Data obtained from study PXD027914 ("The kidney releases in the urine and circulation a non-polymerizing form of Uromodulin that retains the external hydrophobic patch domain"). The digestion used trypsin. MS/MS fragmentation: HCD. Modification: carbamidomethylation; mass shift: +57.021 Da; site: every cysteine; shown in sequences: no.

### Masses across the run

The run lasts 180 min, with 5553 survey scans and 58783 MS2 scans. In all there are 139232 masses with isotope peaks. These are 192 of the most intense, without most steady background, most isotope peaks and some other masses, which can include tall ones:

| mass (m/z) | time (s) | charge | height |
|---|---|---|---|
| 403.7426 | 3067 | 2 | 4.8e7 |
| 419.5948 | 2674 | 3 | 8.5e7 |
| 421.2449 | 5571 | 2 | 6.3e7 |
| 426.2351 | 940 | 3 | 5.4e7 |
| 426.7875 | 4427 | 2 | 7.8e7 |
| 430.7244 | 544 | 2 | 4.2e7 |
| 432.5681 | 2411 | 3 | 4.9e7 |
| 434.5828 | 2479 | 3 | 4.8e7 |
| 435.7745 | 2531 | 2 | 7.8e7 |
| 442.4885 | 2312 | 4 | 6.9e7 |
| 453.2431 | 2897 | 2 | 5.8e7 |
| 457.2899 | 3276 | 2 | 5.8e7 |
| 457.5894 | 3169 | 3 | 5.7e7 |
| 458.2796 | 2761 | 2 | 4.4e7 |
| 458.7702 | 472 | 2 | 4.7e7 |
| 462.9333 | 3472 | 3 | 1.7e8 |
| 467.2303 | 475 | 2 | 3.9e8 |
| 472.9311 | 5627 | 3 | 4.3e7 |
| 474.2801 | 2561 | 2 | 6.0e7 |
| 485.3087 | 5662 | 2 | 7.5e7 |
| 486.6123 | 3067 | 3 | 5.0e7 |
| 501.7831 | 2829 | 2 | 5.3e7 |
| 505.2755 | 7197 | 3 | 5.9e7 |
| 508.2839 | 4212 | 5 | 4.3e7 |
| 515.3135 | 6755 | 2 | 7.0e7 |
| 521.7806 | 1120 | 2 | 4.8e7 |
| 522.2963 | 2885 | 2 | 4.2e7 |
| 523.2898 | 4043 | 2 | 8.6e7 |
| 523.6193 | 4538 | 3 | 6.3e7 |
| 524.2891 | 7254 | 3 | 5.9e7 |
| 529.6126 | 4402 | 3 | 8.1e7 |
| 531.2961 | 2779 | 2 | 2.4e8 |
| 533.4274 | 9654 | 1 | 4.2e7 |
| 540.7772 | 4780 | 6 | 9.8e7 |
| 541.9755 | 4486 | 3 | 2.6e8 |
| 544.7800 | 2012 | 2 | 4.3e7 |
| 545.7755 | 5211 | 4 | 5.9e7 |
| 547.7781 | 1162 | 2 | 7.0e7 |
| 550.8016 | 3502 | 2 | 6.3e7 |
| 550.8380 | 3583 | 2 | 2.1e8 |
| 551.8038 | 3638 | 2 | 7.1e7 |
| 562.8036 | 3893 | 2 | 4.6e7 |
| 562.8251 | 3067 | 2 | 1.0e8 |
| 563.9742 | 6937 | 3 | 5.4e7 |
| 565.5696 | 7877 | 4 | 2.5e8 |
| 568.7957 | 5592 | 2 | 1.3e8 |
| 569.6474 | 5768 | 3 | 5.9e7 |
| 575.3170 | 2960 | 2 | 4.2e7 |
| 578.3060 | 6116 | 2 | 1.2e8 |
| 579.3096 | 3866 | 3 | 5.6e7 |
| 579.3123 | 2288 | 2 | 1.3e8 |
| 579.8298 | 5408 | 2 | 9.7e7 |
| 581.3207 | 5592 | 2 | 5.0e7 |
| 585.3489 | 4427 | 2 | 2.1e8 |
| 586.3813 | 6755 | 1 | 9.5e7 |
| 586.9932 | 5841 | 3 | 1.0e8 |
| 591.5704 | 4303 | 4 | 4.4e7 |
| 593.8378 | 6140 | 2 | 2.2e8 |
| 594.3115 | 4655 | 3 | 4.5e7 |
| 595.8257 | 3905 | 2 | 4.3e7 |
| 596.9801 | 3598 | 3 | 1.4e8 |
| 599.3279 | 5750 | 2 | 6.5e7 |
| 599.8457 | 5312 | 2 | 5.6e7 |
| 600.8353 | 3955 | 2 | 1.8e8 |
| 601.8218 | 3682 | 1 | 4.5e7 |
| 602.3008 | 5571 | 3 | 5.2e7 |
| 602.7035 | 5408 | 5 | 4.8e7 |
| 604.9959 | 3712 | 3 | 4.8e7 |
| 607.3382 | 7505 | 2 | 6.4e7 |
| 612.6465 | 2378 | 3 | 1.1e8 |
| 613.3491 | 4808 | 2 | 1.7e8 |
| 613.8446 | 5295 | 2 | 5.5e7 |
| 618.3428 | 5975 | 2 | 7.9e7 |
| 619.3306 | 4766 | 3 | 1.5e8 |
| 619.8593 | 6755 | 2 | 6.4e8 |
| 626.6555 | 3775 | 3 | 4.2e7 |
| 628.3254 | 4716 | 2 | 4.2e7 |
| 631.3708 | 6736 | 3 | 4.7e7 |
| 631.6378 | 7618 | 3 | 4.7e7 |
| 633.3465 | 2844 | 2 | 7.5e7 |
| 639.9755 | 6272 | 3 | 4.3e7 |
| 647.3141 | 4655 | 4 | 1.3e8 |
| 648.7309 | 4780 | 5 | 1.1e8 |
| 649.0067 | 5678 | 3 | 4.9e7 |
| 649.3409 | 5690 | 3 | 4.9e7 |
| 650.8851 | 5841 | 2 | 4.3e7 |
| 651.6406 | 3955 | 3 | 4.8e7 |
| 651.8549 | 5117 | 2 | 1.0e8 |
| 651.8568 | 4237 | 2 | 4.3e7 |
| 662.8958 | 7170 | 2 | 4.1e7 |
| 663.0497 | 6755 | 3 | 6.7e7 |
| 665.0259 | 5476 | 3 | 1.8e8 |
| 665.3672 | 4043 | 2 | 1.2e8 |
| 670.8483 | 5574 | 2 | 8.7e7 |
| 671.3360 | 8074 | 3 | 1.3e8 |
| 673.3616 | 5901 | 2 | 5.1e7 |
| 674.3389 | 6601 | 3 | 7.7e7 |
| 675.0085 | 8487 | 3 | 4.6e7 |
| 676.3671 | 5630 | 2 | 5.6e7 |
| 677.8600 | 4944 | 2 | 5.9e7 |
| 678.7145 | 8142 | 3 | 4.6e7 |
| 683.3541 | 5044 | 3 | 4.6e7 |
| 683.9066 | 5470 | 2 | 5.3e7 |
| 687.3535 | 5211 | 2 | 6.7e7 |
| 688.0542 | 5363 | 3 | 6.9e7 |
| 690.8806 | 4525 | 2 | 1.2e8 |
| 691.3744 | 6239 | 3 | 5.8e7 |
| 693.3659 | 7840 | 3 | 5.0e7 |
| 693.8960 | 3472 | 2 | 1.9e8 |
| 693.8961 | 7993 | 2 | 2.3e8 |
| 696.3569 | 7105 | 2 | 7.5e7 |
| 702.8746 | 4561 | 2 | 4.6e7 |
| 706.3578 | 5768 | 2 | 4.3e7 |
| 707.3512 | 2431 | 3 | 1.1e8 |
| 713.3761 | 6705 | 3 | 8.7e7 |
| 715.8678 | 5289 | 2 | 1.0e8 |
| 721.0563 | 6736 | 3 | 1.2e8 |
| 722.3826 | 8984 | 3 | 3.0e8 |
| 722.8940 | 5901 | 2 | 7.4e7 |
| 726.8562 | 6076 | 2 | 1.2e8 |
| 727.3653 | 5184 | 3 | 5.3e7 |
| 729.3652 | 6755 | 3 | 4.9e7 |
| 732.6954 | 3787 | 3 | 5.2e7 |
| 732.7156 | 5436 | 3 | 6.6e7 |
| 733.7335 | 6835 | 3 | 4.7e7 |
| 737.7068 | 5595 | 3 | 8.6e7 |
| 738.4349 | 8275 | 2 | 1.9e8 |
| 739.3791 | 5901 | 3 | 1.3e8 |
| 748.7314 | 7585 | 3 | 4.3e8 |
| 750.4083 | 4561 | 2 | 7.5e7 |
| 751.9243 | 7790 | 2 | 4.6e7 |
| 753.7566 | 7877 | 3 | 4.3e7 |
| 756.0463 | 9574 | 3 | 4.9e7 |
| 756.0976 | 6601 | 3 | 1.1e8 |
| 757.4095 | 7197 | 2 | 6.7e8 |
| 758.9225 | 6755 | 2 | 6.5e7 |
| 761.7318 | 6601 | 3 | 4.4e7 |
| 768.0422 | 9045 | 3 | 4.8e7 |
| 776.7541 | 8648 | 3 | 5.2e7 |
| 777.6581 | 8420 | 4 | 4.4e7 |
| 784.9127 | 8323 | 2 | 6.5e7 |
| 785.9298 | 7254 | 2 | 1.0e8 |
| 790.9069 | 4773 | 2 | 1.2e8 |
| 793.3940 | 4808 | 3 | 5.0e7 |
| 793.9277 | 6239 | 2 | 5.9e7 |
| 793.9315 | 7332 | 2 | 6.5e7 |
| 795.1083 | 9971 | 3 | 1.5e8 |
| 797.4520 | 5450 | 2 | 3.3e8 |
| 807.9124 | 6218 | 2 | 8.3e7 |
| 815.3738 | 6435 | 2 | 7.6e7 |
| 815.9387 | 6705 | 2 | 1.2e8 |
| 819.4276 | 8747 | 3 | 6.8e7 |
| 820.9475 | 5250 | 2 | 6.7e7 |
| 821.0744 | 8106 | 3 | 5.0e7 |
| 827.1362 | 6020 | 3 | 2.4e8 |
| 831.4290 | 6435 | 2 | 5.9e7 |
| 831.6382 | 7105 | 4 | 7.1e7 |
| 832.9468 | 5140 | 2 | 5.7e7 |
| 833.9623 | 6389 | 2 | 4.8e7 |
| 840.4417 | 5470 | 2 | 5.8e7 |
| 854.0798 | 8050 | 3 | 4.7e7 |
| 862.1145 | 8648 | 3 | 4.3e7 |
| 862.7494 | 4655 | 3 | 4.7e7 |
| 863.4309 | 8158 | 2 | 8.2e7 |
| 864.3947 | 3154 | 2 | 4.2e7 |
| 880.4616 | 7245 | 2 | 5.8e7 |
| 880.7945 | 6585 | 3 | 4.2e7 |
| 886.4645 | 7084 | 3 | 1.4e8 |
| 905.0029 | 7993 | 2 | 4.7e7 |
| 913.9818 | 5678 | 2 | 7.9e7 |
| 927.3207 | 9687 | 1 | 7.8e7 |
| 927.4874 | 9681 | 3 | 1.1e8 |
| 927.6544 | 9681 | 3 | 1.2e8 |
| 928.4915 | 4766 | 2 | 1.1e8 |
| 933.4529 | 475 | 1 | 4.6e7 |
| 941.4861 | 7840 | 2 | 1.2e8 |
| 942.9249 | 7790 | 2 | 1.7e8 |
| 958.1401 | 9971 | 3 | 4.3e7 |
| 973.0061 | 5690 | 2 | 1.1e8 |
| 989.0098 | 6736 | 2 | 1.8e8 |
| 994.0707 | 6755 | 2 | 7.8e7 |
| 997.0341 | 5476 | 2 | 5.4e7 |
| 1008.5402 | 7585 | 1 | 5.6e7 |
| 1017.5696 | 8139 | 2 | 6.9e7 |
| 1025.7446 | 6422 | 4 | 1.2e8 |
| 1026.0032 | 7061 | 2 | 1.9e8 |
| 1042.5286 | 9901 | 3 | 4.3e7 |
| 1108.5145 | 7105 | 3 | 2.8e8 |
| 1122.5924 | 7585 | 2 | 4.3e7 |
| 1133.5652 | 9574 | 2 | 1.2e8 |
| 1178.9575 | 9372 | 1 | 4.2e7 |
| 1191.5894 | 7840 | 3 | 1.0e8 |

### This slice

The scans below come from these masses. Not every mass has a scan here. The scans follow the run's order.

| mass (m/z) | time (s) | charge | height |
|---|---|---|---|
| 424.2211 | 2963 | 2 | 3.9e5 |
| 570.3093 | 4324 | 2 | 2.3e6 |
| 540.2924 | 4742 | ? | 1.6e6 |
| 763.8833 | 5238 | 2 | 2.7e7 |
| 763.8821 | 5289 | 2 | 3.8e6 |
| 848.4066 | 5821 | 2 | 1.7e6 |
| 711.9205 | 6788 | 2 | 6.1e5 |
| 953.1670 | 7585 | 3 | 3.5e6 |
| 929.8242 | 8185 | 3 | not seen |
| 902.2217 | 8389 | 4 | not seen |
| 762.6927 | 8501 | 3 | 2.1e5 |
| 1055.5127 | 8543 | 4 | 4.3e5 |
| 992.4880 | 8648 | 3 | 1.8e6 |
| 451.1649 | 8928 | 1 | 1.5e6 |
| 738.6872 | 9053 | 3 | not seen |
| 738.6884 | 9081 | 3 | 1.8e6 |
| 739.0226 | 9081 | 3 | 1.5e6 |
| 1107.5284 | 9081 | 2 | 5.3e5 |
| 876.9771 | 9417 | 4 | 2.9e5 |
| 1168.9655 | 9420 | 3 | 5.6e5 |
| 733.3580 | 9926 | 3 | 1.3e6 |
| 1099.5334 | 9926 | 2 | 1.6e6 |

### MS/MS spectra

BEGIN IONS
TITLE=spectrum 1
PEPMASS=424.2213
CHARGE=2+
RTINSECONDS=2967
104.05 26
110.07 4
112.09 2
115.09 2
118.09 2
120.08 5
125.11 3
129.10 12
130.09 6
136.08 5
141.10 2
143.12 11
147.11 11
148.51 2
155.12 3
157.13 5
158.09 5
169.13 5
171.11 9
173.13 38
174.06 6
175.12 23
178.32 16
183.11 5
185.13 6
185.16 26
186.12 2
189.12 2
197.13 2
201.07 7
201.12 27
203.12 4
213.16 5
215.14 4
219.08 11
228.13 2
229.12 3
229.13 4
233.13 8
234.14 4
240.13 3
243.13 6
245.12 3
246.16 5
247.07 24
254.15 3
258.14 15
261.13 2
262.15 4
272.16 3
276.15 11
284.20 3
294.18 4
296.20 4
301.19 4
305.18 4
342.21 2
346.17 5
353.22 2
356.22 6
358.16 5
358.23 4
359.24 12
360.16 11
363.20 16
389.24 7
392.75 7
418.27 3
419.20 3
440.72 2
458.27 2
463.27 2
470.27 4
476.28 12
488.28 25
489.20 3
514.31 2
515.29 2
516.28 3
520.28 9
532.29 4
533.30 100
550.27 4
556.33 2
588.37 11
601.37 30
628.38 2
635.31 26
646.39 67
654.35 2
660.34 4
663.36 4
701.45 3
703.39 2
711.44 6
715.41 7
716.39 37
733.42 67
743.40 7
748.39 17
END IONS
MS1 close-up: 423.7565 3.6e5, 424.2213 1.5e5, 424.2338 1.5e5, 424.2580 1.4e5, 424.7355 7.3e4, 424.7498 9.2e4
Peak labels: 104.05 = Imm-M, 112.09 = Imm-R-NH3, 158.09 = y1-NH3, 175.12 = y1, 219.08 = a2, 229.13 = y2-NH3, 246.16 = y2, 247.07 = b2, 301.19 = y5^2, 342.21 = y3-NH3, 358.16 = internal-DIE, 359.24 = y3, 360.16 = b3, 470.27 = y4-H2O, 488.28 = y4, 489.20 = b4, 601.37 = y5, 716.39 = y6
Match: MDIELAR
ID confidence: 99%

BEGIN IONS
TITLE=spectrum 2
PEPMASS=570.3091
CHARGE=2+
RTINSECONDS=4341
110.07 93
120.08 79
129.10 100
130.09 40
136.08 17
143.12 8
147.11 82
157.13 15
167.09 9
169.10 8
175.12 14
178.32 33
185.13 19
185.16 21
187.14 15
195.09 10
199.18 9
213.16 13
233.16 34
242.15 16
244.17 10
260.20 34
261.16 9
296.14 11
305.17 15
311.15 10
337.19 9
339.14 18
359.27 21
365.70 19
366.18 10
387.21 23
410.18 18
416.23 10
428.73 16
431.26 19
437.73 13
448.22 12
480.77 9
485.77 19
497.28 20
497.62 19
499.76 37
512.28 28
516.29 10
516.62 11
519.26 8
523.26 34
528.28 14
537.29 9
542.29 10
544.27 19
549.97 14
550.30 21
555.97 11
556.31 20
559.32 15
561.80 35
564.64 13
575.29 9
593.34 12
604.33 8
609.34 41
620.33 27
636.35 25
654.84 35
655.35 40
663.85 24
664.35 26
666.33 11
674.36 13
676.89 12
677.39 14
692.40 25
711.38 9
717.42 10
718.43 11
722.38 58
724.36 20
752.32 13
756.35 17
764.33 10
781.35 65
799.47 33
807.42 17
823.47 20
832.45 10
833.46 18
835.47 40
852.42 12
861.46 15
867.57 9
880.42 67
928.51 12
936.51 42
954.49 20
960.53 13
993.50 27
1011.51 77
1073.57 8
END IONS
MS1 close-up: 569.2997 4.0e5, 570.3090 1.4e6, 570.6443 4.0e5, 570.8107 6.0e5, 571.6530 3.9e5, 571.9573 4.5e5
Peak labels: 120.08 = Imm-F, 129.10 = y1-H2O, 130.09 = y1-NH3, 147.11 = y1, 169.10 = b2-NH3, 260.20 = y2, 359.27 = y3, 448.22 = b4, 519.26 = b5, 561.80 = parent-NH3^2, 604.33 = y5-NH3, 666.33 = b6, 692.40 = y6, 764.33 = b7-NH3, 781.35 = b7, 807.42 = y7, 852.42 = a8, 880.42 = b8, 954.49 = y8, 993.50 = b9, 1011.51 = y9
Match: KGFDAFDVIK
ID confidence: 99%

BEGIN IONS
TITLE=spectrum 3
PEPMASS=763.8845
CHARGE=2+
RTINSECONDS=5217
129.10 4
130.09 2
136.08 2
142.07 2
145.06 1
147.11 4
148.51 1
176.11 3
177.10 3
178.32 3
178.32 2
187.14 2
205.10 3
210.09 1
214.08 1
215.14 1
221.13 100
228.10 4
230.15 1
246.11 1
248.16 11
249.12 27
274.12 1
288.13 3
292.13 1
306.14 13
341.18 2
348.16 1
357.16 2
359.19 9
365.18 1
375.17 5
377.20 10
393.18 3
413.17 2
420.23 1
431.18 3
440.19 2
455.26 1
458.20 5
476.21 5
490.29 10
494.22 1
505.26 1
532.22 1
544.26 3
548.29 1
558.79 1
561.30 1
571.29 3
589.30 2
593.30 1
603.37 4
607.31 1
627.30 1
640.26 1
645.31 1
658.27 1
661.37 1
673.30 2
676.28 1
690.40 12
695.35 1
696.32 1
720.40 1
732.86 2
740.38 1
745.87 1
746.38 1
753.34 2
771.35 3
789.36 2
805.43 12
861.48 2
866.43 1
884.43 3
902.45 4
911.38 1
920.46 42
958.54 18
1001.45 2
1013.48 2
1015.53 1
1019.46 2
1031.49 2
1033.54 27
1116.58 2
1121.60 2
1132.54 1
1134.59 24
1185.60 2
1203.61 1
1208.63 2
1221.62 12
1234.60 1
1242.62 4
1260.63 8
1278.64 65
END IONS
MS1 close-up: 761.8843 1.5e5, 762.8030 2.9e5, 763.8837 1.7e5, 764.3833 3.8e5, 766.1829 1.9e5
Peak labels: 129.10 = y1-H2O, 130.09 = y1-NH3, 145.06 = internal-GS, 147.11 = y1, 177.10 = internal-FG-CO, 187.14 = internal-TI-CO, 205.10 = internal-FG, 215.14 = internal-TI, 221.13 = a2, 228.10 = internal-GST-H2O, 230.15 = y2-H2O, 246.11 = internal-GST, 248.16 = y2, 249.12 = b2, 274.12 = internal-FGS-H2O, 288.13 = b3-H2O, 292.13 = internal-FGS, 306.14 = b3, 359.19 = y3-H2O, 365.18 = a4, 375.17 = b4-H2O, 377.20 = y3, 393.18 = b4, 431.18 = internal-IDDS, 476.21 = b5-H2O, 490.29 = y4, 494.22 = b5, 558.79 = y10-H2O^2, 589.30 = b6-H2O, 603.37 = y5, 607.31 = b6, 690.40 = y6, 805.43 = y7, 902.45 = y8-H2O, 920.46 = y8, 1015.53 = y9-H2O, 1019.46 = b10-H2O, 1033.54 = y9, 1116.58 = y10-H2O, 1134.59 = y10, 1203.61 = y11-H2O, 1221.62 = y11, 1260.63 = y12-H2O, 1278.64 = y12
Match: TFGSTIDDSLIETK
ID confidence: 99%

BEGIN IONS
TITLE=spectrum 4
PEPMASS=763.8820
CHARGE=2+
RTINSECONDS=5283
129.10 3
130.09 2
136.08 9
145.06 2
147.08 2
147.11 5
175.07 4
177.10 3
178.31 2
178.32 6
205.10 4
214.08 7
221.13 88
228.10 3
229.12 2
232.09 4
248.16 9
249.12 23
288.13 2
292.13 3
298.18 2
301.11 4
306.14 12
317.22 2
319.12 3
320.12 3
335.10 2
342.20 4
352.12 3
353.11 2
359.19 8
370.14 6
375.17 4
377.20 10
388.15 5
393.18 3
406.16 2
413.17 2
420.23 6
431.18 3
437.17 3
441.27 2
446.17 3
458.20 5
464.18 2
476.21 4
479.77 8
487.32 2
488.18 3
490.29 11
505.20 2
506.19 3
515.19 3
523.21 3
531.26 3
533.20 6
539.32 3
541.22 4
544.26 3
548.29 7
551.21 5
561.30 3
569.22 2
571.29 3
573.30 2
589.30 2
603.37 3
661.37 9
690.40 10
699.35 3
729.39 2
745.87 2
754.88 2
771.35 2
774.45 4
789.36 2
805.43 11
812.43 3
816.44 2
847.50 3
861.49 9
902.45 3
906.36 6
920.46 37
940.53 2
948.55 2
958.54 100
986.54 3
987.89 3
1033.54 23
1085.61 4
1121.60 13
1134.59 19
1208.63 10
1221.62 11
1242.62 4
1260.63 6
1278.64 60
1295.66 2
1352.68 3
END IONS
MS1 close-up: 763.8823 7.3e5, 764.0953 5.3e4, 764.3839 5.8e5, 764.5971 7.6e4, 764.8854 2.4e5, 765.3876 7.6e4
Same precursor as scan 3. Recurring here: scan 3's y5, y6, y7, y8, y9, y10, y11 and y12.
Peak labels: 129.10 = y1-H2O, 130.09 = y1-NH3, 145.06 = internal-GS, 147.11 = y1, 177.10 = internal-FG-CO, 205.10 = internal-FG, 221.13 = a2, 229.12 = internal-ID, 248.16 = y2, 249.12 = b2, 288.13 = b3-H2O, 292.13 = internal-FGS, 306.14 = b3, 359.19 = y3-H2O, 375.17 = b4-H2O, 377.20 = y3, 393.18 = b4, 431.18 = internal-IDDS, 476.21 = b5-H2O, 490.29 = y4, 589.30 = b6-H2O, 603.37 = y5, 690.40 = y6, 754.88 = parent-H2O^2, 805.43 = y7, 902.45 = y8-H2O, 920.46 = y8, 1033.54 = y9, 1134.59 = y10, 1221.62 = y11, 1260.63 = y12-H2O, 1278.64 = y12
Match: TFGSTIDDSLIETK
ID confidence: 99%
Another precursor seems to contribute: NSGAHTVVEGTGDHCCEYMTGGFVAVLGK/4 at m/z 764.10, with 317.22 = y3, 487.32 = y5, 847.50 = y9, 948.55 = y10

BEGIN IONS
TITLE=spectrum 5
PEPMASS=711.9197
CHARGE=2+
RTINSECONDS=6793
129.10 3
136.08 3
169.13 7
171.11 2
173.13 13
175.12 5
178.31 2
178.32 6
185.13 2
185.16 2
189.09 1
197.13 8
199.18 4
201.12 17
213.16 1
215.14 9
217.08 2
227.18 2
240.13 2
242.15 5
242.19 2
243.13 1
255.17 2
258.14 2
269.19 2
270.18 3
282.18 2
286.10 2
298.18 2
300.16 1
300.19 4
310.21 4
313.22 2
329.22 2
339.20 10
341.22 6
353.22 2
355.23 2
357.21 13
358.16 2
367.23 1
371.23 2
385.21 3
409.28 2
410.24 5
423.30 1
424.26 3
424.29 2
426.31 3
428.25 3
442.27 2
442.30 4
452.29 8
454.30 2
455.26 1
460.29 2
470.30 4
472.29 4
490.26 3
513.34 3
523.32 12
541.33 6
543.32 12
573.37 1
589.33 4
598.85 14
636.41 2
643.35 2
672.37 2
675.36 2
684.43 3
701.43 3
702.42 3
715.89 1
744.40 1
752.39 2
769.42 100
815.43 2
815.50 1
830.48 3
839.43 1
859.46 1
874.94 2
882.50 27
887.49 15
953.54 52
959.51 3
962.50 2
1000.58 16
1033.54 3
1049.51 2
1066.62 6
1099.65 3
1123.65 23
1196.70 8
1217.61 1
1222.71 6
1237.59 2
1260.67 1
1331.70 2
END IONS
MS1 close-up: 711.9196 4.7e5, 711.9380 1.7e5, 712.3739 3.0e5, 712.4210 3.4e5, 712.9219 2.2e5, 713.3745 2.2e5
Peak labels: 171.11 = internal-GI, 173.13 = a2, 175.12 = y1, 185.13 = internal-IA, 185.16 = internal-IV-CO, 201.12 = b2, 213.16 = internal-IV, 242.15 = internal-GIA, 270.18 = internal-IVG, 282.18 = b3-H2O, 298.18 = internal-PSI, 300.19 = b3, 329.22 = a4, 339.20 = b4-H2O, 341.22 = internal-VGIA, 355.23 = internal-GIAL, 357.21 = b4, 385.21 = y7^2, 442.30 = a5, 452.29 = b5-H2O, 455.26 = y4-NH3, 470.30 = b5, 472.29 = y4, 513.34 = a6, 523.32 = b6-H2O, 541.33 = b6, 543.32 = y5, 636.41 = b7-H2O, 672.37 = y6, 752.39 = y7-NH3, 769.42 = y7, 882.50 = y8, 953.54 = y9, 1066.62 = y10, 1123.65 = y11, 1222.71 = y12
Match: SIVGIALPEAPSIR
ID confidence: 99%

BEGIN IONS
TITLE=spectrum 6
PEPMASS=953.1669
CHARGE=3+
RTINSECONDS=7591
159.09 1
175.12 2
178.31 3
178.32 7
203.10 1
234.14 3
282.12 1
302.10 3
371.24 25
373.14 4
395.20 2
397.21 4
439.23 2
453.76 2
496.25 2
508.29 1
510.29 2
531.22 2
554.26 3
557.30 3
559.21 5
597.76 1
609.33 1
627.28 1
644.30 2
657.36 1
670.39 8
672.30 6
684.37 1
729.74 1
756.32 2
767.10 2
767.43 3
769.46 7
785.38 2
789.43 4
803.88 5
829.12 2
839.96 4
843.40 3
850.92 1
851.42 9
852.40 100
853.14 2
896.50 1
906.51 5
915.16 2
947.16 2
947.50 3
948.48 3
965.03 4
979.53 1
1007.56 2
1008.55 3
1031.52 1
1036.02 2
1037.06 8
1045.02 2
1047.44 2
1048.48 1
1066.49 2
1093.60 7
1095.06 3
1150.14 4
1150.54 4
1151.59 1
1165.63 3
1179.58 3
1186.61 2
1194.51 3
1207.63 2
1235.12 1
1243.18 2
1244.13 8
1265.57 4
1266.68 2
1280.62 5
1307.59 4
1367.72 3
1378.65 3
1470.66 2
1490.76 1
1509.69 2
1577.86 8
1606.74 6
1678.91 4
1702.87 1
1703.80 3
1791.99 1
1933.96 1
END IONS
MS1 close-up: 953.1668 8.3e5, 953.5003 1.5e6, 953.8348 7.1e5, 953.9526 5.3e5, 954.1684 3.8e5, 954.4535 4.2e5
Peak labels: 159.09 = Imm-W, 175.12 = y1, 203.10 = internal-TT, 282.12 = internal-GSH, 302.10 = b3, 371.24 = y3, 373.14 = b4, 395.20 = internal-LGSH, 397.21 = internal-IADP, 453.76 = y8^2, 531.22 = a5, 557.30 = y5, 559.21 = b5, 644.30 = a6, 670.39 = y6, 672.30 = b6, 684.37 = y13^2, 769.46 = y7, 785.38 = b7, 789.43 = y15^2, 839.96 = y16^2, 896.50 = y17^2, 906.51 = y8, 947.16 = parent-H2O^3, 947.50 = parent-NH3^3, 965.03 = y18^2, 1007.56 = y9, 1008.55 = y19^2, 1036.02 = b20-H2O^2, 1037.06 = y20^2, 1045.02 = b20^2, 1048.48 = b10-H2O, 1066.49 = b10, 1093.60 = y21^2, 1150.14 = y22^2, 1165.63 = y11, 1179.58 = b11, 1186.61 = b23^2, 1235.12 = b24-H2O^2, 1243.18 = y23^2, 1244.13 = b24^2, 1266.68 = y12, 1280.62 = b12, 1367.72 = y13, 1490.76 = b14, 1577.86 = y15, 1678.91 = y16, 1791.99 = y17, 1933.96 = b19-H2O
Match: DGEAWLLGSHITPLTTASTHVIADPVR
ID confidence: 99%

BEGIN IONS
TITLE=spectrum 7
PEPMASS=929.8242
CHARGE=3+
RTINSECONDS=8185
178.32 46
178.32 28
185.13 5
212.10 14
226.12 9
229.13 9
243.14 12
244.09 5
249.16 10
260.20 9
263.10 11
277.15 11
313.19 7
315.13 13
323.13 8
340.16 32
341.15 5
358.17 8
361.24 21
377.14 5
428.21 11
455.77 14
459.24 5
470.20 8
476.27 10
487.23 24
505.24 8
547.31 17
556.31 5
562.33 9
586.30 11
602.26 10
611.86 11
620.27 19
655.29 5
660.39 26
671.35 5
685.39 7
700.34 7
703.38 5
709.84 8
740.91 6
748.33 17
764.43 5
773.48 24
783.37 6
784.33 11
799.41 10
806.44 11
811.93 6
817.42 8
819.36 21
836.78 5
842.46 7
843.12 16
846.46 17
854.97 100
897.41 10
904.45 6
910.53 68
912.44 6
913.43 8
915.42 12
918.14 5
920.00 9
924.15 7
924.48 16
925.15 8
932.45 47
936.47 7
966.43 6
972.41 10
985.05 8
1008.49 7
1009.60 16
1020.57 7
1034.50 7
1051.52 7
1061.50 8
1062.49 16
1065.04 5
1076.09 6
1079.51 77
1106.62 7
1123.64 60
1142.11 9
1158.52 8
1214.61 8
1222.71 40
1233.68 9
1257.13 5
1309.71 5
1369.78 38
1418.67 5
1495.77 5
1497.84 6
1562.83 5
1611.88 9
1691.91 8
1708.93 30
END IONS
Peak labels: 185.13 = internal-AL, 212.10 = internal-PN, 243.14 = internal-NK, 244.09 = internal-DQ, 260.20 = y2, 263.10 = b2, 313.19 = internal-QAL, 315.13 = internal-DQA, 340.16 = internal-PNQ, 358.17 = internal-DNK, 361.24 = y3, 377.14 = b3, 428.21 = internal-DQAL, 455.77 = y8^2, 476.27 = y4, 487.23 = b4-H2O, 505.24 = b4, 547.31 = y5, 562.33 = y10^2, 586.30 = internal-PNQFV, 602.26 = b5-H2O, 611.86 = y11^2, 620.27 = b5, 660.39 = y6, 685.39 = y12^2, 700.34 = internal-PNQFVN, 709.84 = b12^2, 740.91 = y13-NH3^2, 748.33 = b6, 773.48 = y7, 783.37 = b13^2, 806.44 = y14^2, 819.36 = b7, 842.46 = y22^3, 846.46 = y15-NH3^2, 854.97 = y15^2, 904.45 = a8, 910.53 = y8, 915.42 = b8-NH3, 920.00 = y16-NH3^2, 924.15 = parent-NH3^3, 924.48 = parent-NH3^3 isotope, 932.45 = b8, 985.05 = y17^2, 1009.60 = y9, 1020.57 = y18^2, 1051.52 = a9, 1061.50 = b9-H2O, 1062.49 = b9-NH3, 1076.09 = y19-NH3^2, 1079.51 = b9, 1106.62 = y10-NH3, 1123.64 = y10, 1142.11 = y20^2, 1222.71 = y11, 1369.78 = y12, 1418.67 = b12, 1497.84 = y13, 1611.88 = y14, 1691.91 = y15-NH3, 1708.93 = y15
Match: FDNKDQALFPNQFVNVHLLADTLK
ID confidence: 99%

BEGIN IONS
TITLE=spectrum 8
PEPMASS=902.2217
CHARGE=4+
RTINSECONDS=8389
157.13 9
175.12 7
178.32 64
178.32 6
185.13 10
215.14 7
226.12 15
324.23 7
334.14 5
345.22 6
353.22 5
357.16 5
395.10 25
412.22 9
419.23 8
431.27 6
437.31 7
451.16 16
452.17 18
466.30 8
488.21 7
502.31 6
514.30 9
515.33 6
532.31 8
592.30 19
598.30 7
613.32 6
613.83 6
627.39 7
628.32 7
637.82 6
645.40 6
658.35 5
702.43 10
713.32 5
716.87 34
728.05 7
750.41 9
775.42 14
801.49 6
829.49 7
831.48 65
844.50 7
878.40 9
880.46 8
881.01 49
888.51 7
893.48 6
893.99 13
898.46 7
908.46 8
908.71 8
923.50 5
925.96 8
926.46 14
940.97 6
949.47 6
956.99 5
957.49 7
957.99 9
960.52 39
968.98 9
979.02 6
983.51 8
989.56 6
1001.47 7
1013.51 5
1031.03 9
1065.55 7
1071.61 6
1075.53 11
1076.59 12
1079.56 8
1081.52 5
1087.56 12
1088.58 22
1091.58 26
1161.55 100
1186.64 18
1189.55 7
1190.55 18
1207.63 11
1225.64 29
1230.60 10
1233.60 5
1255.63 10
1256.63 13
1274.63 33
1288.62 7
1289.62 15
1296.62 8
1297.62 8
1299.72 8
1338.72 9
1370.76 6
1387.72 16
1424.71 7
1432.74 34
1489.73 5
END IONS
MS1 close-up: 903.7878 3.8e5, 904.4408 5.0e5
Peak labels: 324.23 = internal-PLL, 357.16 = internal-PQM, 412.22 = b4, 431.27 = y4, 502.31 = y5, 598.30 = b5, 713.32 = b6, 716.87 = y13^2, 728.05 = y21^3, 775.42 = y7, 880.46 = y32^4, 888.51 = y8, 925.96 = b17^2, 926.46 = b17^2 isotope, 979.02 = y19^2, 989.56 = y9, 1031.03 = b19^2, 1065.55 = y29^3, 1076.59 = y10, 1087.56 = b20^2, 1091.58 = y21^2, 1207.63 = y11, 1256.63 = b23-H2O^2, 1296.62 = b11, 1297.62 = b11 isotope, 1424.71 = b12, 1432.74 = y13
Match: SPLNWDQLDNLKPQSGGPLLPQMSTLCIAAGRK
ID confidence: 99%

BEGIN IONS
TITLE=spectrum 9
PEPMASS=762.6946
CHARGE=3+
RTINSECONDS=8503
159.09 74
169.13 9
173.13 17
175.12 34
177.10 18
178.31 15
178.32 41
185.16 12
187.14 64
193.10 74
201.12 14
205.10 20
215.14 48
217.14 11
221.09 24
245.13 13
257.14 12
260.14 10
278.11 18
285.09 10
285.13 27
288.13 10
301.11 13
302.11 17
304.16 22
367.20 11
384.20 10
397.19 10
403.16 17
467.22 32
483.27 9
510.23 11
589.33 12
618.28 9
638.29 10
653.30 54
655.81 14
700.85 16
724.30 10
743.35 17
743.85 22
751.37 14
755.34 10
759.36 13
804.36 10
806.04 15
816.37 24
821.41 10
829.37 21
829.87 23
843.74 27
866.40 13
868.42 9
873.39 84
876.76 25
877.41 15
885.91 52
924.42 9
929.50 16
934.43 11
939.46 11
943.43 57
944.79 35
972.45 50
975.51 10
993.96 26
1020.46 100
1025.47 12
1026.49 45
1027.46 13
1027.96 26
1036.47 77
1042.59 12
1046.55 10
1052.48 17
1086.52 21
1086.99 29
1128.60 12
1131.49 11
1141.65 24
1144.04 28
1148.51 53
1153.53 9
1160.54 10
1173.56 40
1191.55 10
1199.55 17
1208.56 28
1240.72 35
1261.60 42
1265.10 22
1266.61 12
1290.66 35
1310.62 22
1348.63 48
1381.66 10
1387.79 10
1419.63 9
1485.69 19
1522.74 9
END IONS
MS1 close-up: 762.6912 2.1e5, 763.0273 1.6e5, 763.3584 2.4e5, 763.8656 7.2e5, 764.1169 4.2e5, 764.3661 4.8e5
Peak labels: 159.09 = Imm-W, 173.13 = internal-SL-CO, 175.12 = y1, 177.10 = internal-FG-CO, 187.14 = a2, 193.10 = internal-GY-CO, 201.12 = internal-SL, 205.10 = internal-FG, 215.14 = b2, 221.09 = internal-GY, 260.14 = internal-TW-CO, 288.13 = internal-TW, 302.11 = internal-WD, 304.16 = y2, 403.16 = internal-TWD, 467.22 = y3, 653.30 = y4, 743.35 = y11^2, 743.85 = y11^2 isotope, 816.37 = y5, 829.37 = y13^2, 829.87 = y13^2 isotope, 873.39 = y6, 877.41 = y14-NH3^2, 885.91 = y14^2, 934.43 = y15-H2O^2, 943.43 = y15^2, 1020.46 = y7, 1025.47 = b9, 1027.46 = y16-H2O^2, 1027.96 = y16-NH3^2, 1036.47 = y16^2, 1086.99 = y17^2, 1131.49 = y8-NH3, 1148.51 = y8, 1261.60 = y9, 1266.61 = b11, 1348.63 = y10, 1485.69 = y11
Match: LTWDLGDHSLQFGYWYER
ID confidence: 99%

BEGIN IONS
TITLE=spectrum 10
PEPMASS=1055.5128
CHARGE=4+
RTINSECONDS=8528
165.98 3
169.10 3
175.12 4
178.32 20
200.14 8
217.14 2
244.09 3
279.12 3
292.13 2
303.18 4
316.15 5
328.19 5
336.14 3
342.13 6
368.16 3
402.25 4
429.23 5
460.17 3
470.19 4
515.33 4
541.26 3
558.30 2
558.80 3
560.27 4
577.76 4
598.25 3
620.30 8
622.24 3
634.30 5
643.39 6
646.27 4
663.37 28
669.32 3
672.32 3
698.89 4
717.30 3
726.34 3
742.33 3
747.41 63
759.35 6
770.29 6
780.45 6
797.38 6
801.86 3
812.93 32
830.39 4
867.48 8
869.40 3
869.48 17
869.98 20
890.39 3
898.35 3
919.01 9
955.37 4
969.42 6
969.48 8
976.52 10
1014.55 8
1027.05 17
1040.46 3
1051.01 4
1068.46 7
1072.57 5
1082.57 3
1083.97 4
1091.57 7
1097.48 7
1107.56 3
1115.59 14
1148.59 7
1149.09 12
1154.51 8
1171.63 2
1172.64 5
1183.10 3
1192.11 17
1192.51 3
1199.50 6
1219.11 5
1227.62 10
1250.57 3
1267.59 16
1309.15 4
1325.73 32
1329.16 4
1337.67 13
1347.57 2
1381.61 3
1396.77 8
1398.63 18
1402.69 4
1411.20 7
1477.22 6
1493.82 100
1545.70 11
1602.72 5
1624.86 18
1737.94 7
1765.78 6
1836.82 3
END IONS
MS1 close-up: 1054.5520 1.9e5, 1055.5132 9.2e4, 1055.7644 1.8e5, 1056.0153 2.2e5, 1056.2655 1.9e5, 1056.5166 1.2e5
Peak labels: 169.10 = internal-PA, 175.12 = y1, 200.14 = b2, 244.09 = internal-DQ, 279.12 = internal-MF, 292.13 = internal-GYA, 303.18 = y2, 316.15 = internal-TDV, 328.19 = internal-DVL, 336.14 = internal-MFG, 342.13 = internal-PED, 368.16 = internal-FGY, 402.25 = y3, 429.23 = internal-TDVL, 460.17 = internal-NETD, 470.19 = internal-PEDQ, 515.33 = y4, 541.26 = b5, 558.30 = y9^2, 558.80 = y9^2 isotope, 577.76 = b12^2, 598.25 = internal-PEDQGA, 634.30 = b13^2, 643.39 = y5, 663.37 = y11^2, 669.32 = b6, 698.89 = y12^2, 726.34 = b7, 747.41 = y13^2, 780.45 = y6, 797.38 = b8, 801.86 = b16^2, 812.93 = y14^2, 867.48 = y7, 869.48 = y15^2, 869.98 = y15^2 isotope, 919.01 = y16^2, 969.42 = b10, 976.52 = y17^2, 1014.55 = y8, 1027.05 = y18^2, 1051.01 = parent-H2O^4, 1082.57 = y19-H2O^2, 1083.97 = b21^2, 1091.57 = y19^2, 1097.48 = b11, 1115.59 = y9, 1148.59 = y20^2, 1149.09 = y20^2 isotope, 1154.51 = b12, 1183.10 = y21-H2O^2, 1192.11 = y21^2, 1219.11 = y22-NH3^2, 1227.62 = y22^2, 1250.57 = b13-NH3, 1267.59 = b13, 1309.15 = y23^2, 1325.73 = y11, 1329.16 = y24-NH3^2, 1337.67 = y24^2, 1381.61 = b14-NH3, 1396.77 = y12, 1398.63 = b14, 1402.69 = y25-NH3^2, 1411.20 = y25^2, 1493.82 = y13, 1545.70 = b15, 1602.72 = b16, 1624.86 = y14, 1737.94 = y15, 1765.78 = b17, 1836.82 = b18
Match: AKPEDQGAGDQGLMFGYASNETDVLMPAPITFSHQLVQR
ID confidence: 99%

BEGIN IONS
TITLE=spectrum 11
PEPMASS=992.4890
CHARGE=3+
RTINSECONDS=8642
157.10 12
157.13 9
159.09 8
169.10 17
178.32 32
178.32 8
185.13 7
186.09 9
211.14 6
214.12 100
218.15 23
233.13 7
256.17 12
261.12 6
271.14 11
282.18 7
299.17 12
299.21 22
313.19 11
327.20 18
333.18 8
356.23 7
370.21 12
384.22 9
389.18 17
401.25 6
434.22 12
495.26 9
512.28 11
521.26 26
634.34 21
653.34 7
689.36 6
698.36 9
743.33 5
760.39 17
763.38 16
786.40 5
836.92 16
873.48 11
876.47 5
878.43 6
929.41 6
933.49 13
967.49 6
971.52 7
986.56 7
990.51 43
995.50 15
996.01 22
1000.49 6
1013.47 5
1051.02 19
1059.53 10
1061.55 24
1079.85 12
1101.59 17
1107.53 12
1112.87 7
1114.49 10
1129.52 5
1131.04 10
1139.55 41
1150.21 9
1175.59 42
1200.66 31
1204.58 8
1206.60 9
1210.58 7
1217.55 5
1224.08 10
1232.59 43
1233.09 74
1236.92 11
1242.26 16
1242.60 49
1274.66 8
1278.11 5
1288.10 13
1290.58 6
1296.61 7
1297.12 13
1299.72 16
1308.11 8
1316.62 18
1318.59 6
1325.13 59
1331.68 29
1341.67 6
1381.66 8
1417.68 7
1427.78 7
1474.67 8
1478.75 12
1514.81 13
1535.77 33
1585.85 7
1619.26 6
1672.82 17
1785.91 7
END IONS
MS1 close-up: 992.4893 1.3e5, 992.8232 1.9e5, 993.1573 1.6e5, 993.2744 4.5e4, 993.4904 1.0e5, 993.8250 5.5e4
Peak labels: 157.10 = internal-GV, 157.13 = internal-AL-CO, 159.09 = Imm-W, 185.13 = internal-AL, 186.09 = internal-GQ, 214.12 = b3, 218.15 = y2, 256.17 = internal-AAL, 271.14 = internal-GVN, 299.17 = internal-LGQ, 299.21 = a4, 313.19 = internal-AALG, 327.20 = b4, 333.18 = y3, 356.23 = a5, 370.21 = internal-ALGQ, 384.22 = b5, 434.22 = y4, 495.26 = b6-NH3, 512.28 = b6, 521.26 = y5, 634.34 = y6, 698.36 = b7, 763.38 = y7, 836.92 = y17^2, 876.47 = y8, 933.49 = y9, 990.51 = y10, 995.50 = y20^2, 996.01 = y20^2 isotope, 1013.47 = b20-NH3^2, 1051.02 = y21-NH3^2, 1059.53 = y21^2, 1061.55 = y11, 1131.04 = y22-NH3^2, 1139.55 = y22^2, 1175.59 = y12, 1224.08 = y23-NH3^2, 1232.59 = y23^2, 1233.09 = y23^2 isotope, 1274.66 = y13, 1288.10 = y24-NH3^2, 1296.61 = y24^2, 1297.12 = y24^2 isotope, 1316.62 = y25-NH3^2, 1325.13 = y25^2, 1331.68 = y14, 1381.66 = y26^2, 1478.75 = y15, 1535.77 = y16, 1672.82 = y17, 1785.91 = y18
Match: AAALGQWCQGFLHGFGVNAGGLELSTDAK
ID confidence: 99%

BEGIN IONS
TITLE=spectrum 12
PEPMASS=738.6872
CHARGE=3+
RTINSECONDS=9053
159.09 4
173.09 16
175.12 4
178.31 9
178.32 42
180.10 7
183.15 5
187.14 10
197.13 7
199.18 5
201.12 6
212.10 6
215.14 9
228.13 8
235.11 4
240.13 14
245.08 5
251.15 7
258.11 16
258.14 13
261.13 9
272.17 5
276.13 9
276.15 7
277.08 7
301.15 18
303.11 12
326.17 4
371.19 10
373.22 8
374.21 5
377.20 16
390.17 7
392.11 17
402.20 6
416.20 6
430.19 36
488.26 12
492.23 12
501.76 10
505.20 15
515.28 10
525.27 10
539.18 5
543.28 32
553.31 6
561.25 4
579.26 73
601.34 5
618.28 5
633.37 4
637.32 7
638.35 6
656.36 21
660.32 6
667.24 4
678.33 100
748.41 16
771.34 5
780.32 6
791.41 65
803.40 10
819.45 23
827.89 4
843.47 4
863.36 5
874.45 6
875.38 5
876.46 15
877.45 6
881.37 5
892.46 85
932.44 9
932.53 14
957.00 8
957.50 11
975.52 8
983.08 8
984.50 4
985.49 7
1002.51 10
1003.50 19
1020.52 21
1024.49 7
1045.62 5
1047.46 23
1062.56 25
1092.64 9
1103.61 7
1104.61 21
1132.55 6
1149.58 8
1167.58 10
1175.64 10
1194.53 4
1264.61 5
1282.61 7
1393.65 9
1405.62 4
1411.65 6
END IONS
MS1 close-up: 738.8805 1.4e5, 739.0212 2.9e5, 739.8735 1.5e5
Peak labels: 173.09 = b2, 180.10 = y3-H2O^2, 187.14 = internal-TL-CO, 197.13 = internal-TL-H2O, 215.14 = internal-TL, 245.08 = internal-ED, 258.11 = internal-QE, 258.14 = y2-H2O, 261.13 = internal-LM[Oxidation], 276.13 = internal-FQ, 276.15 = y2, 277.08 = internal-M[Oxidation]E, 301.15 = b3, 371.19 = internal-QEI, 374.21 = internal-ILM[Oxidation], 377.20 = y3, 390.17 = internal-LM[Oxidation]E, 392.11 = internal-M[Oxidation]ED, 402.20 = a4, 430.19 = b4, 492.23 = y4, 501.76 = y9-H2O^2, 505.20 = internal-LM[Oxidation]ED, 515.28 = a5, 525.27 = b5-H2O, 539.18 = internal-M[Oxidation]EDF, 543.28 = b5, 561.25 = y5-H2O, 579.26 = y5, 638.35 = b6-H2O, 656.36 = b6, 660.32 = y6-H2O, 678.33 = y6, 771.34 = y13-NH3^2, 791.41 = y7, 803.40 = b7, 874.45 = y8-H2O, 892.46 = y8, 932.44 = b8, 1002.51 = y9-H2O, 1003.50 = y9-NH3, 1020.52 = y9, 1047.46 = b9, 1149.58 = y10-H2O, 1167.58 = y10, 1194.53 = b10, 1264.61 = y11-H2O, 1282.61 = y11, 1393.65 = y12-H2O, 1405.62 = b12-H2O, 1411.65 = y12
Match: TAQEILM[Oxidation]EDFQTLVSDTEK
ID confidence: 99%

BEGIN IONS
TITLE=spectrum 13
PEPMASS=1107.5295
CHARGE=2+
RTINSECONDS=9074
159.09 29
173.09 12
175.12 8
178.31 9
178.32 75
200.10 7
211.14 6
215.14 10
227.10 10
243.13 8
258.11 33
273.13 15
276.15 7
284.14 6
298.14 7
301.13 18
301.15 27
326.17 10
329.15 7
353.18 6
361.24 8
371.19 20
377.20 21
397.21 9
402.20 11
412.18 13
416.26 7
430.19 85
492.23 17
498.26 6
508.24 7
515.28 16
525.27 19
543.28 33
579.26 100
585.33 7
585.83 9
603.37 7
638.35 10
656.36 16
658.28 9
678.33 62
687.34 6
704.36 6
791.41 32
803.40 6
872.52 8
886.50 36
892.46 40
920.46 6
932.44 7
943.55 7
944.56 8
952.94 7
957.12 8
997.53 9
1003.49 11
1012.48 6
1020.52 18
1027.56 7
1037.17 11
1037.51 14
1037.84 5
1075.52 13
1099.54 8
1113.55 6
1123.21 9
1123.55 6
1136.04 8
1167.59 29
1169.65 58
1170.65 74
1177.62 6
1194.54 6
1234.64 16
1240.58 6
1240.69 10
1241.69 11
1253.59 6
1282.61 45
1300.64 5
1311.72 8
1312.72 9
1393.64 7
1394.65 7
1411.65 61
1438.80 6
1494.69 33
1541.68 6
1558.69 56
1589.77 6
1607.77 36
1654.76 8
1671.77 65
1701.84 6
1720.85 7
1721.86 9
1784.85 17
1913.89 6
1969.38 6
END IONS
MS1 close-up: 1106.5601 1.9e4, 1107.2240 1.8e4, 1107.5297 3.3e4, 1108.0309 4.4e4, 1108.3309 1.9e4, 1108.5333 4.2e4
The same neutral mass as scan 12, at another charge and at about the same time. Recurring here: scan 12's y5, y6, y7, y8, y9, y10, y11 and y12.
Peak labels: 173.09 = b2, 200.10 = internal-AQ, 215.14 = internal-TL, 243.13 = internal-EI, 258.11 = internal-QE, 276.15 = y2, 301.15 = b3, 329.15 = internal-AQE, 353.18 = internal-QEI-H2O, 371.19 = internal-QEI, 377.20 = y3, 402.20 = a4, 412.18 = b4-H2O, 430.19 = b4, 492.23 = y4, 515.28 = a5, 525.27 = b5-H2O, 543.28 = b5, 579.26 = y5, 638.35 = b6-H2O, 656.36 = b6, 678.33 = y6, 791.41 = y7, 803.40 = b7, 892.46 = y8, 932.44 = b8, 1003.49 = y9-NH3, 1012.48 = y17-H2O^2, 1020.52 = y9, 1075.52 = parent-CH4SO^2, 1167.59 = y10, 1194.54 = b10, 1282.61 = y11, 1393.64 = y12-H2O, 1394.65 = y12-H2O isotope, 1411.65 = y12, 1494.69 = y13-CH4SO, 1558.69 = y13, 1607.77 = y14-CH4SO, 1654.76 = y14-NH3, 1671.77 = y14, 1720.85 = y15-CH4SO, 1721.86 = y15-CH4SO isotope, 1784.85 = y15, 1913.89 = y16
Match: TAQEILM[Oxidation]EDFQTLVSDTEK
ID confidence: 99%

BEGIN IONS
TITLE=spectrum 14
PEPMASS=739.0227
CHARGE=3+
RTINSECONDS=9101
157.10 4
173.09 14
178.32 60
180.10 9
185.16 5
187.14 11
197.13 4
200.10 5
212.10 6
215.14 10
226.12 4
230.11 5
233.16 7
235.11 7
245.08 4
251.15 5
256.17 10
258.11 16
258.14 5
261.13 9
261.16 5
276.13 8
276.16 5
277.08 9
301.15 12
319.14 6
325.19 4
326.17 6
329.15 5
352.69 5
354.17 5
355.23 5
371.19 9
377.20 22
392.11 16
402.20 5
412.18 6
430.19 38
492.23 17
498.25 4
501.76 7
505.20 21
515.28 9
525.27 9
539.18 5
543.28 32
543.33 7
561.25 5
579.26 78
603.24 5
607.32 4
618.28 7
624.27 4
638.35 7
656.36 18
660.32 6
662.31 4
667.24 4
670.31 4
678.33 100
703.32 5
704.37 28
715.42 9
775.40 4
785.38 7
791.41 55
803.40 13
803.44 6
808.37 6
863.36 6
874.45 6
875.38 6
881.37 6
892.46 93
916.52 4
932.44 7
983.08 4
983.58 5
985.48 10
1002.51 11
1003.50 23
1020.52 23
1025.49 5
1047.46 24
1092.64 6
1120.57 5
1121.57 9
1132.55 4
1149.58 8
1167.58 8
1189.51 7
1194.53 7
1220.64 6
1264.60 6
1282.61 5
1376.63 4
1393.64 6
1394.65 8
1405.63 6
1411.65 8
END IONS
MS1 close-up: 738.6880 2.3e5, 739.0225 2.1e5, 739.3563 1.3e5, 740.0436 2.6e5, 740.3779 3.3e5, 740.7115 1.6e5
Peak labels: 173.09 = b2, 180.10 = y3-H2O^2, 187.14 = internal-TL-CO, 197.13 = internal-TL-H2O, 200.10 = internal-AQ, 212.10 = internal-QT-H2O, 215.14 = internal-TL, 230.11 = internal-QT, 245.08 = internal-ED, 258.11 = internal-QE, 258.14 = y2-H2O, 261.13 = internal-LM[Oxidation], 276.13 = internal-FQ, 276.16 = y2, 277.08 = internal-M[Oxidation]E, 301.15 = b3, 329.15 = internal-AQE, 371.19 = internal-QEI, 377.20 = y3, 392.11 = internal-M[Oxidation]ED, 402.20 = a4, 412.18 = b4-H2O, 430.19 = b4, 492.23 = y4, 501.76 = y9-H2O^2, 505.20 = internal-LM[Oxidation]ED, 515.28 = a5, 525.27 = b5-H2O, 539.18 = internal-M[Oxidation]EDF, 543.28 = b5, 561.25 = y5-H2O, 579.26 = y5, 638.35 = b6-H2O, 656.36 = b6, 660.32 = y6-H2O, 678.33 = y6, 775.40 = a7, 785.38 = b7-H2O, 791.41 = y7, 803.40 = b7, 874.45 = y8-H2O, 892.46 = y8, 932.44 = b8, 1002.51 = y9-H2O, 1003.50 = y9-NH3, 1020.52 = y9, 1047.46 = b9, 1149.58 = y10-H2O, 1167.58 = y10, 1194.53 = b10, 1264.60 = y11-H2O, 1282.61 = y11, 1393.64 = y12-H2O, 1394.65 = y12-H2O isotope, 1405.63 = b12-H2O, 1411.65 = y12
Match: TAQEILM[Oxidation]EDFQTLVSDTEK selected as M+1
ID confidence: 99%

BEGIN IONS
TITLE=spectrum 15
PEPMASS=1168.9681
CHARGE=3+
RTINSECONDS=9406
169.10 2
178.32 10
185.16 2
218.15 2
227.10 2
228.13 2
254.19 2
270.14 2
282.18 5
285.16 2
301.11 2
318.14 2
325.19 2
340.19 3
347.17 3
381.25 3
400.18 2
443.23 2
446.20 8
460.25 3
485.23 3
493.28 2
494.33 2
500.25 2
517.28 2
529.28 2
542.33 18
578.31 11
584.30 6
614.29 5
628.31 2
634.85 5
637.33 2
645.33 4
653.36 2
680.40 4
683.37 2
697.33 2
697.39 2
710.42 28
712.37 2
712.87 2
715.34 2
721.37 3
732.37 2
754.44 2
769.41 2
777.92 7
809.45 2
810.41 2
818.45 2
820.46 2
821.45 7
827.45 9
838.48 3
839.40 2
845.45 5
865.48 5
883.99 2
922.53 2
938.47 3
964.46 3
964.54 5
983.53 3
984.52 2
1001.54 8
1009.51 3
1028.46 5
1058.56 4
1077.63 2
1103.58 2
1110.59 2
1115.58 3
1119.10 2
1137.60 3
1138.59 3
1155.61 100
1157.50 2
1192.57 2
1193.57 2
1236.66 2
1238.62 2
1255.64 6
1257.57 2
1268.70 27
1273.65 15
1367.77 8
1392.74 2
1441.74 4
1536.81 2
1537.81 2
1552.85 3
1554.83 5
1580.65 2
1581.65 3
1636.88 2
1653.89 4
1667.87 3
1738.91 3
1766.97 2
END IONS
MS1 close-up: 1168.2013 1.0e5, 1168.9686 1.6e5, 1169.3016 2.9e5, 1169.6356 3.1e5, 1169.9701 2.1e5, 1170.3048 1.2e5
Peak labels: 169.10 = internal-PA, 218.15 = y2, 228.13 = internal-QV, 270.14 = internal-TPA, 282.18 = internal-PAI, 285.16 = internal-GQV, 301.11 = internal-DGQ, 318.14 = internal-PGY, 325.19 = internal-PQV, 347.17 = b3, 381.25 = internal-PAIV, 400.18 = internal-DGQV, 443.23 = b4-NH3, 446.20 = internal-PGYQ, 460.25 = b4, 493.28 = internal-PAPQV, 494.33 = internal-PAIVL, 500.25 = b5-NH3, 517.28 = b5, 542.33 = y5, 578.31 = y11^2, 614.29 = internal-PGYQPA, 628.31 = b6-NH3, 634.85 = y12^2, 645.33 = b6, 710.42 = y7, 715.34 = b7-NH3, 732.37 = b7, 821.45 = y8-NH3, 827.45 = b8-H2O, 838.48 = y8, 845.45 = b8, 983.53 = b10-H2O, 984.52 = b10-NH3, 1001.54 = b10, 1058.56 = y10, 1115.58 = b11, 1138.59 = y11-NH3, 1155.61 = y11, 1255.64 = b13-H2O, 1268.70 = y12, 1273.65 = b13, 1367.77 = y13, 1441.74 = b15, 1536.81 = b16-H2O, 1537.81 = b16-NH3, 1552.85 = y15, 1554.83 = b16, 1636.88 = b17-NH3, 1653.89 = b17, 1667.87 = y16, 1738.91 = y17, 1766.97 = b18
Match: QFALGQSIGVNGTPAIVLADGQVIPGYQPAPQVAK
ID confidence: 99%

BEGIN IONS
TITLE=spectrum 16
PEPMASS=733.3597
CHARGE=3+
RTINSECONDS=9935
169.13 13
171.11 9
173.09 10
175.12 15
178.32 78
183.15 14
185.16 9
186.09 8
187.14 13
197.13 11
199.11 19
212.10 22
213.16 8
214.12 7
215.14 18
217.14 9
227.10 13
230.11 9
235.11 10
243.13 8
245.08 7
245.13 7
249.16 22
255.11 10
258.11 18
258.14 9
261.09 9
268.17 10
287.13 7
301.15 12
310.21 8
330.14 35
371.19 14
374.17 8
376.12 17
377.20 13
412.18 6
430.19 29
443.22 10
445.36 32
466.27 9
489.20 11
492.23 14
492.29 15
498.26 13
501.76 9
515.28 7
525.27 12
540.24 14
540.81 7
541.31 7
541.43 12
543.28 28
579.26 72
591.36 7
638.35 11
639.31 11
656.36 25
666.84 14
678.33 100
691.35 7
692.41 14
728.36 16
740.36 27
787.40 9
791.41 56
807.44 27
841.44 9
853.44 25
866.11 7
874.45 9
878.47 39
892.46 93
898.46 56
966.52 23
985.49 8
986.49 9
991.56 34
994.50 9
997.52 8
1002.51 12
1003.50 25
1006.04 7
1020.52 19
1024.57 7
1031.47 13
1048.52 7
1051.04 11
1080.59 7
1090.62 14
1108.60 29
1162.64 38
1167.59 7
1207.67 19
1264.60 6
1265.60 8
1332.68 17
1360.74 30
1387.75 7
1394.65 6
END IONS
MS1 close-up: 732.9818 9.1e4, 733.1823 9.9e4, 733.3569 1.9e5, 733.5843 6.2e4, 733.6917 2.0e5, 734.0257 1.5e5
Against scan 12, the neutral mass is about 15.98 Da lighter. Recurring here: that scan's y3, y4, y5, y6, y7, y8, y9 and y10. Shifted by that mass: scan 12's b7 to 787.40, b9 to 1031.47.
Peak labels: 173.09 = b2, 258.14 = y2-H2O, 301.15 = b3, 371.19 = internal-QEI, 374.17 = internal-LME, 376.12 = internal-MED, 377.20 = y3, 412.18 = b4-H2O, 430.19 = b4, 489.20 = internal-LMED, 492.23 = y4, 501.76 = y9-H2O^2, 515.28 = a5, 525.27 = b5-H2O, 543.28 = b5, 579.26 = y5, 638.35 = b6-H2O, 656.36 = b6, 678.33 = y6, 787.40 = b7, 791.41 = y7, 874.45 = y8-H2O, 892.46 = y8, 1002.51 = y9-H2O, 1003.50 = y9-NH3, 1020.52 = y9, 1031.47 = b9, 1167.59 = y10, 1264.60 = y11-H2O, 1265.60 = y11-H2O isotope
Match: TAQEILMEDFQTLVSDTEK
ID confidence: 99%

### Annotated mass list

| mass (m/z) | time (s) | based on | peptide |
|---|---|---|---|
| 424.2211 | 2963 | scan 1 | MDIELAR |
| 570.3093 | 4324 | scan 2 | KGFDAFDVIK |
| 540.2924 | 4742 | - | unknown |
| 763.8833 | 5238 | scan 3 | TFGSTIDDSLIETK |
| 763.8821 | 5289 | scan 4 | TFGSTIDDSLIETK |
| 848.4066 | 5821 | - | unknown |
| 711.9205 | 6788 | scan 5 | SIVGIALPEAPSIR |
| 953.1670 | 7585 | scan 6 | DGEAWLLGSHITPLTTASTHVIADPVR |
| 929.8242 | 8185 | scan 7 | FDNKDQALFPNQFVNVHLLADTLK |
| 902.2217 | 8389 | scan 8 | SPLNWDQLDNLKPQSGGPLLPQMSTLCIAAGRK |
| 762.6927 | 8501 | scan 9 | LTWDLGDHSLQFGYWYER |
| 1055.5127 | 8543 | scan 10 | AKPEDQGAGDQGLMFGYASNETDVLMPAPITFSHQLVQR |
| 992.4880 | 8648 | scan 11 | AAALGQWCQGFLHGFGVNAGGLELSTDAK |
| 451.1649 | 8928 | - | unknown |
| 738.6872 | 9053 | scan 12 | TAQEILM[Oxidation]EDFQTLVSDTEK |
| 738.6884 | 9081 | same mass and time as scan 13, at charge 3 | TAQEILM[Oxidation]EDFQTLVSDTEK |
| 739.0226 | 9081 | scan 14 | TAQEILM[Oxidation]EDFQTLVSDTEK selected as M+1 |
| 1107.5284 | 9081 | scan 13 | TAQEILM[Oxidation]EDFQTLVSDTEK |
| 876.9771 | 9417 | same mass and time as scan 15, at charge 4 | QFALGQSIGVNGTPAIVLADGQVIPGYQPAPQVAK |
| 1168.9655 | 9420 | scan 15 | QFALGQSIGVNGTPAIVLADGQVIPGYQPAPQVAK |
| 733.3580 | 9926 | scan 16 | TAQEILMEDFQTLVSDTEK |
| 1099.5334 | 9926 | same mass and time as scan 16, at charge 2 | TAQEILMEDFQTLVSDTEK |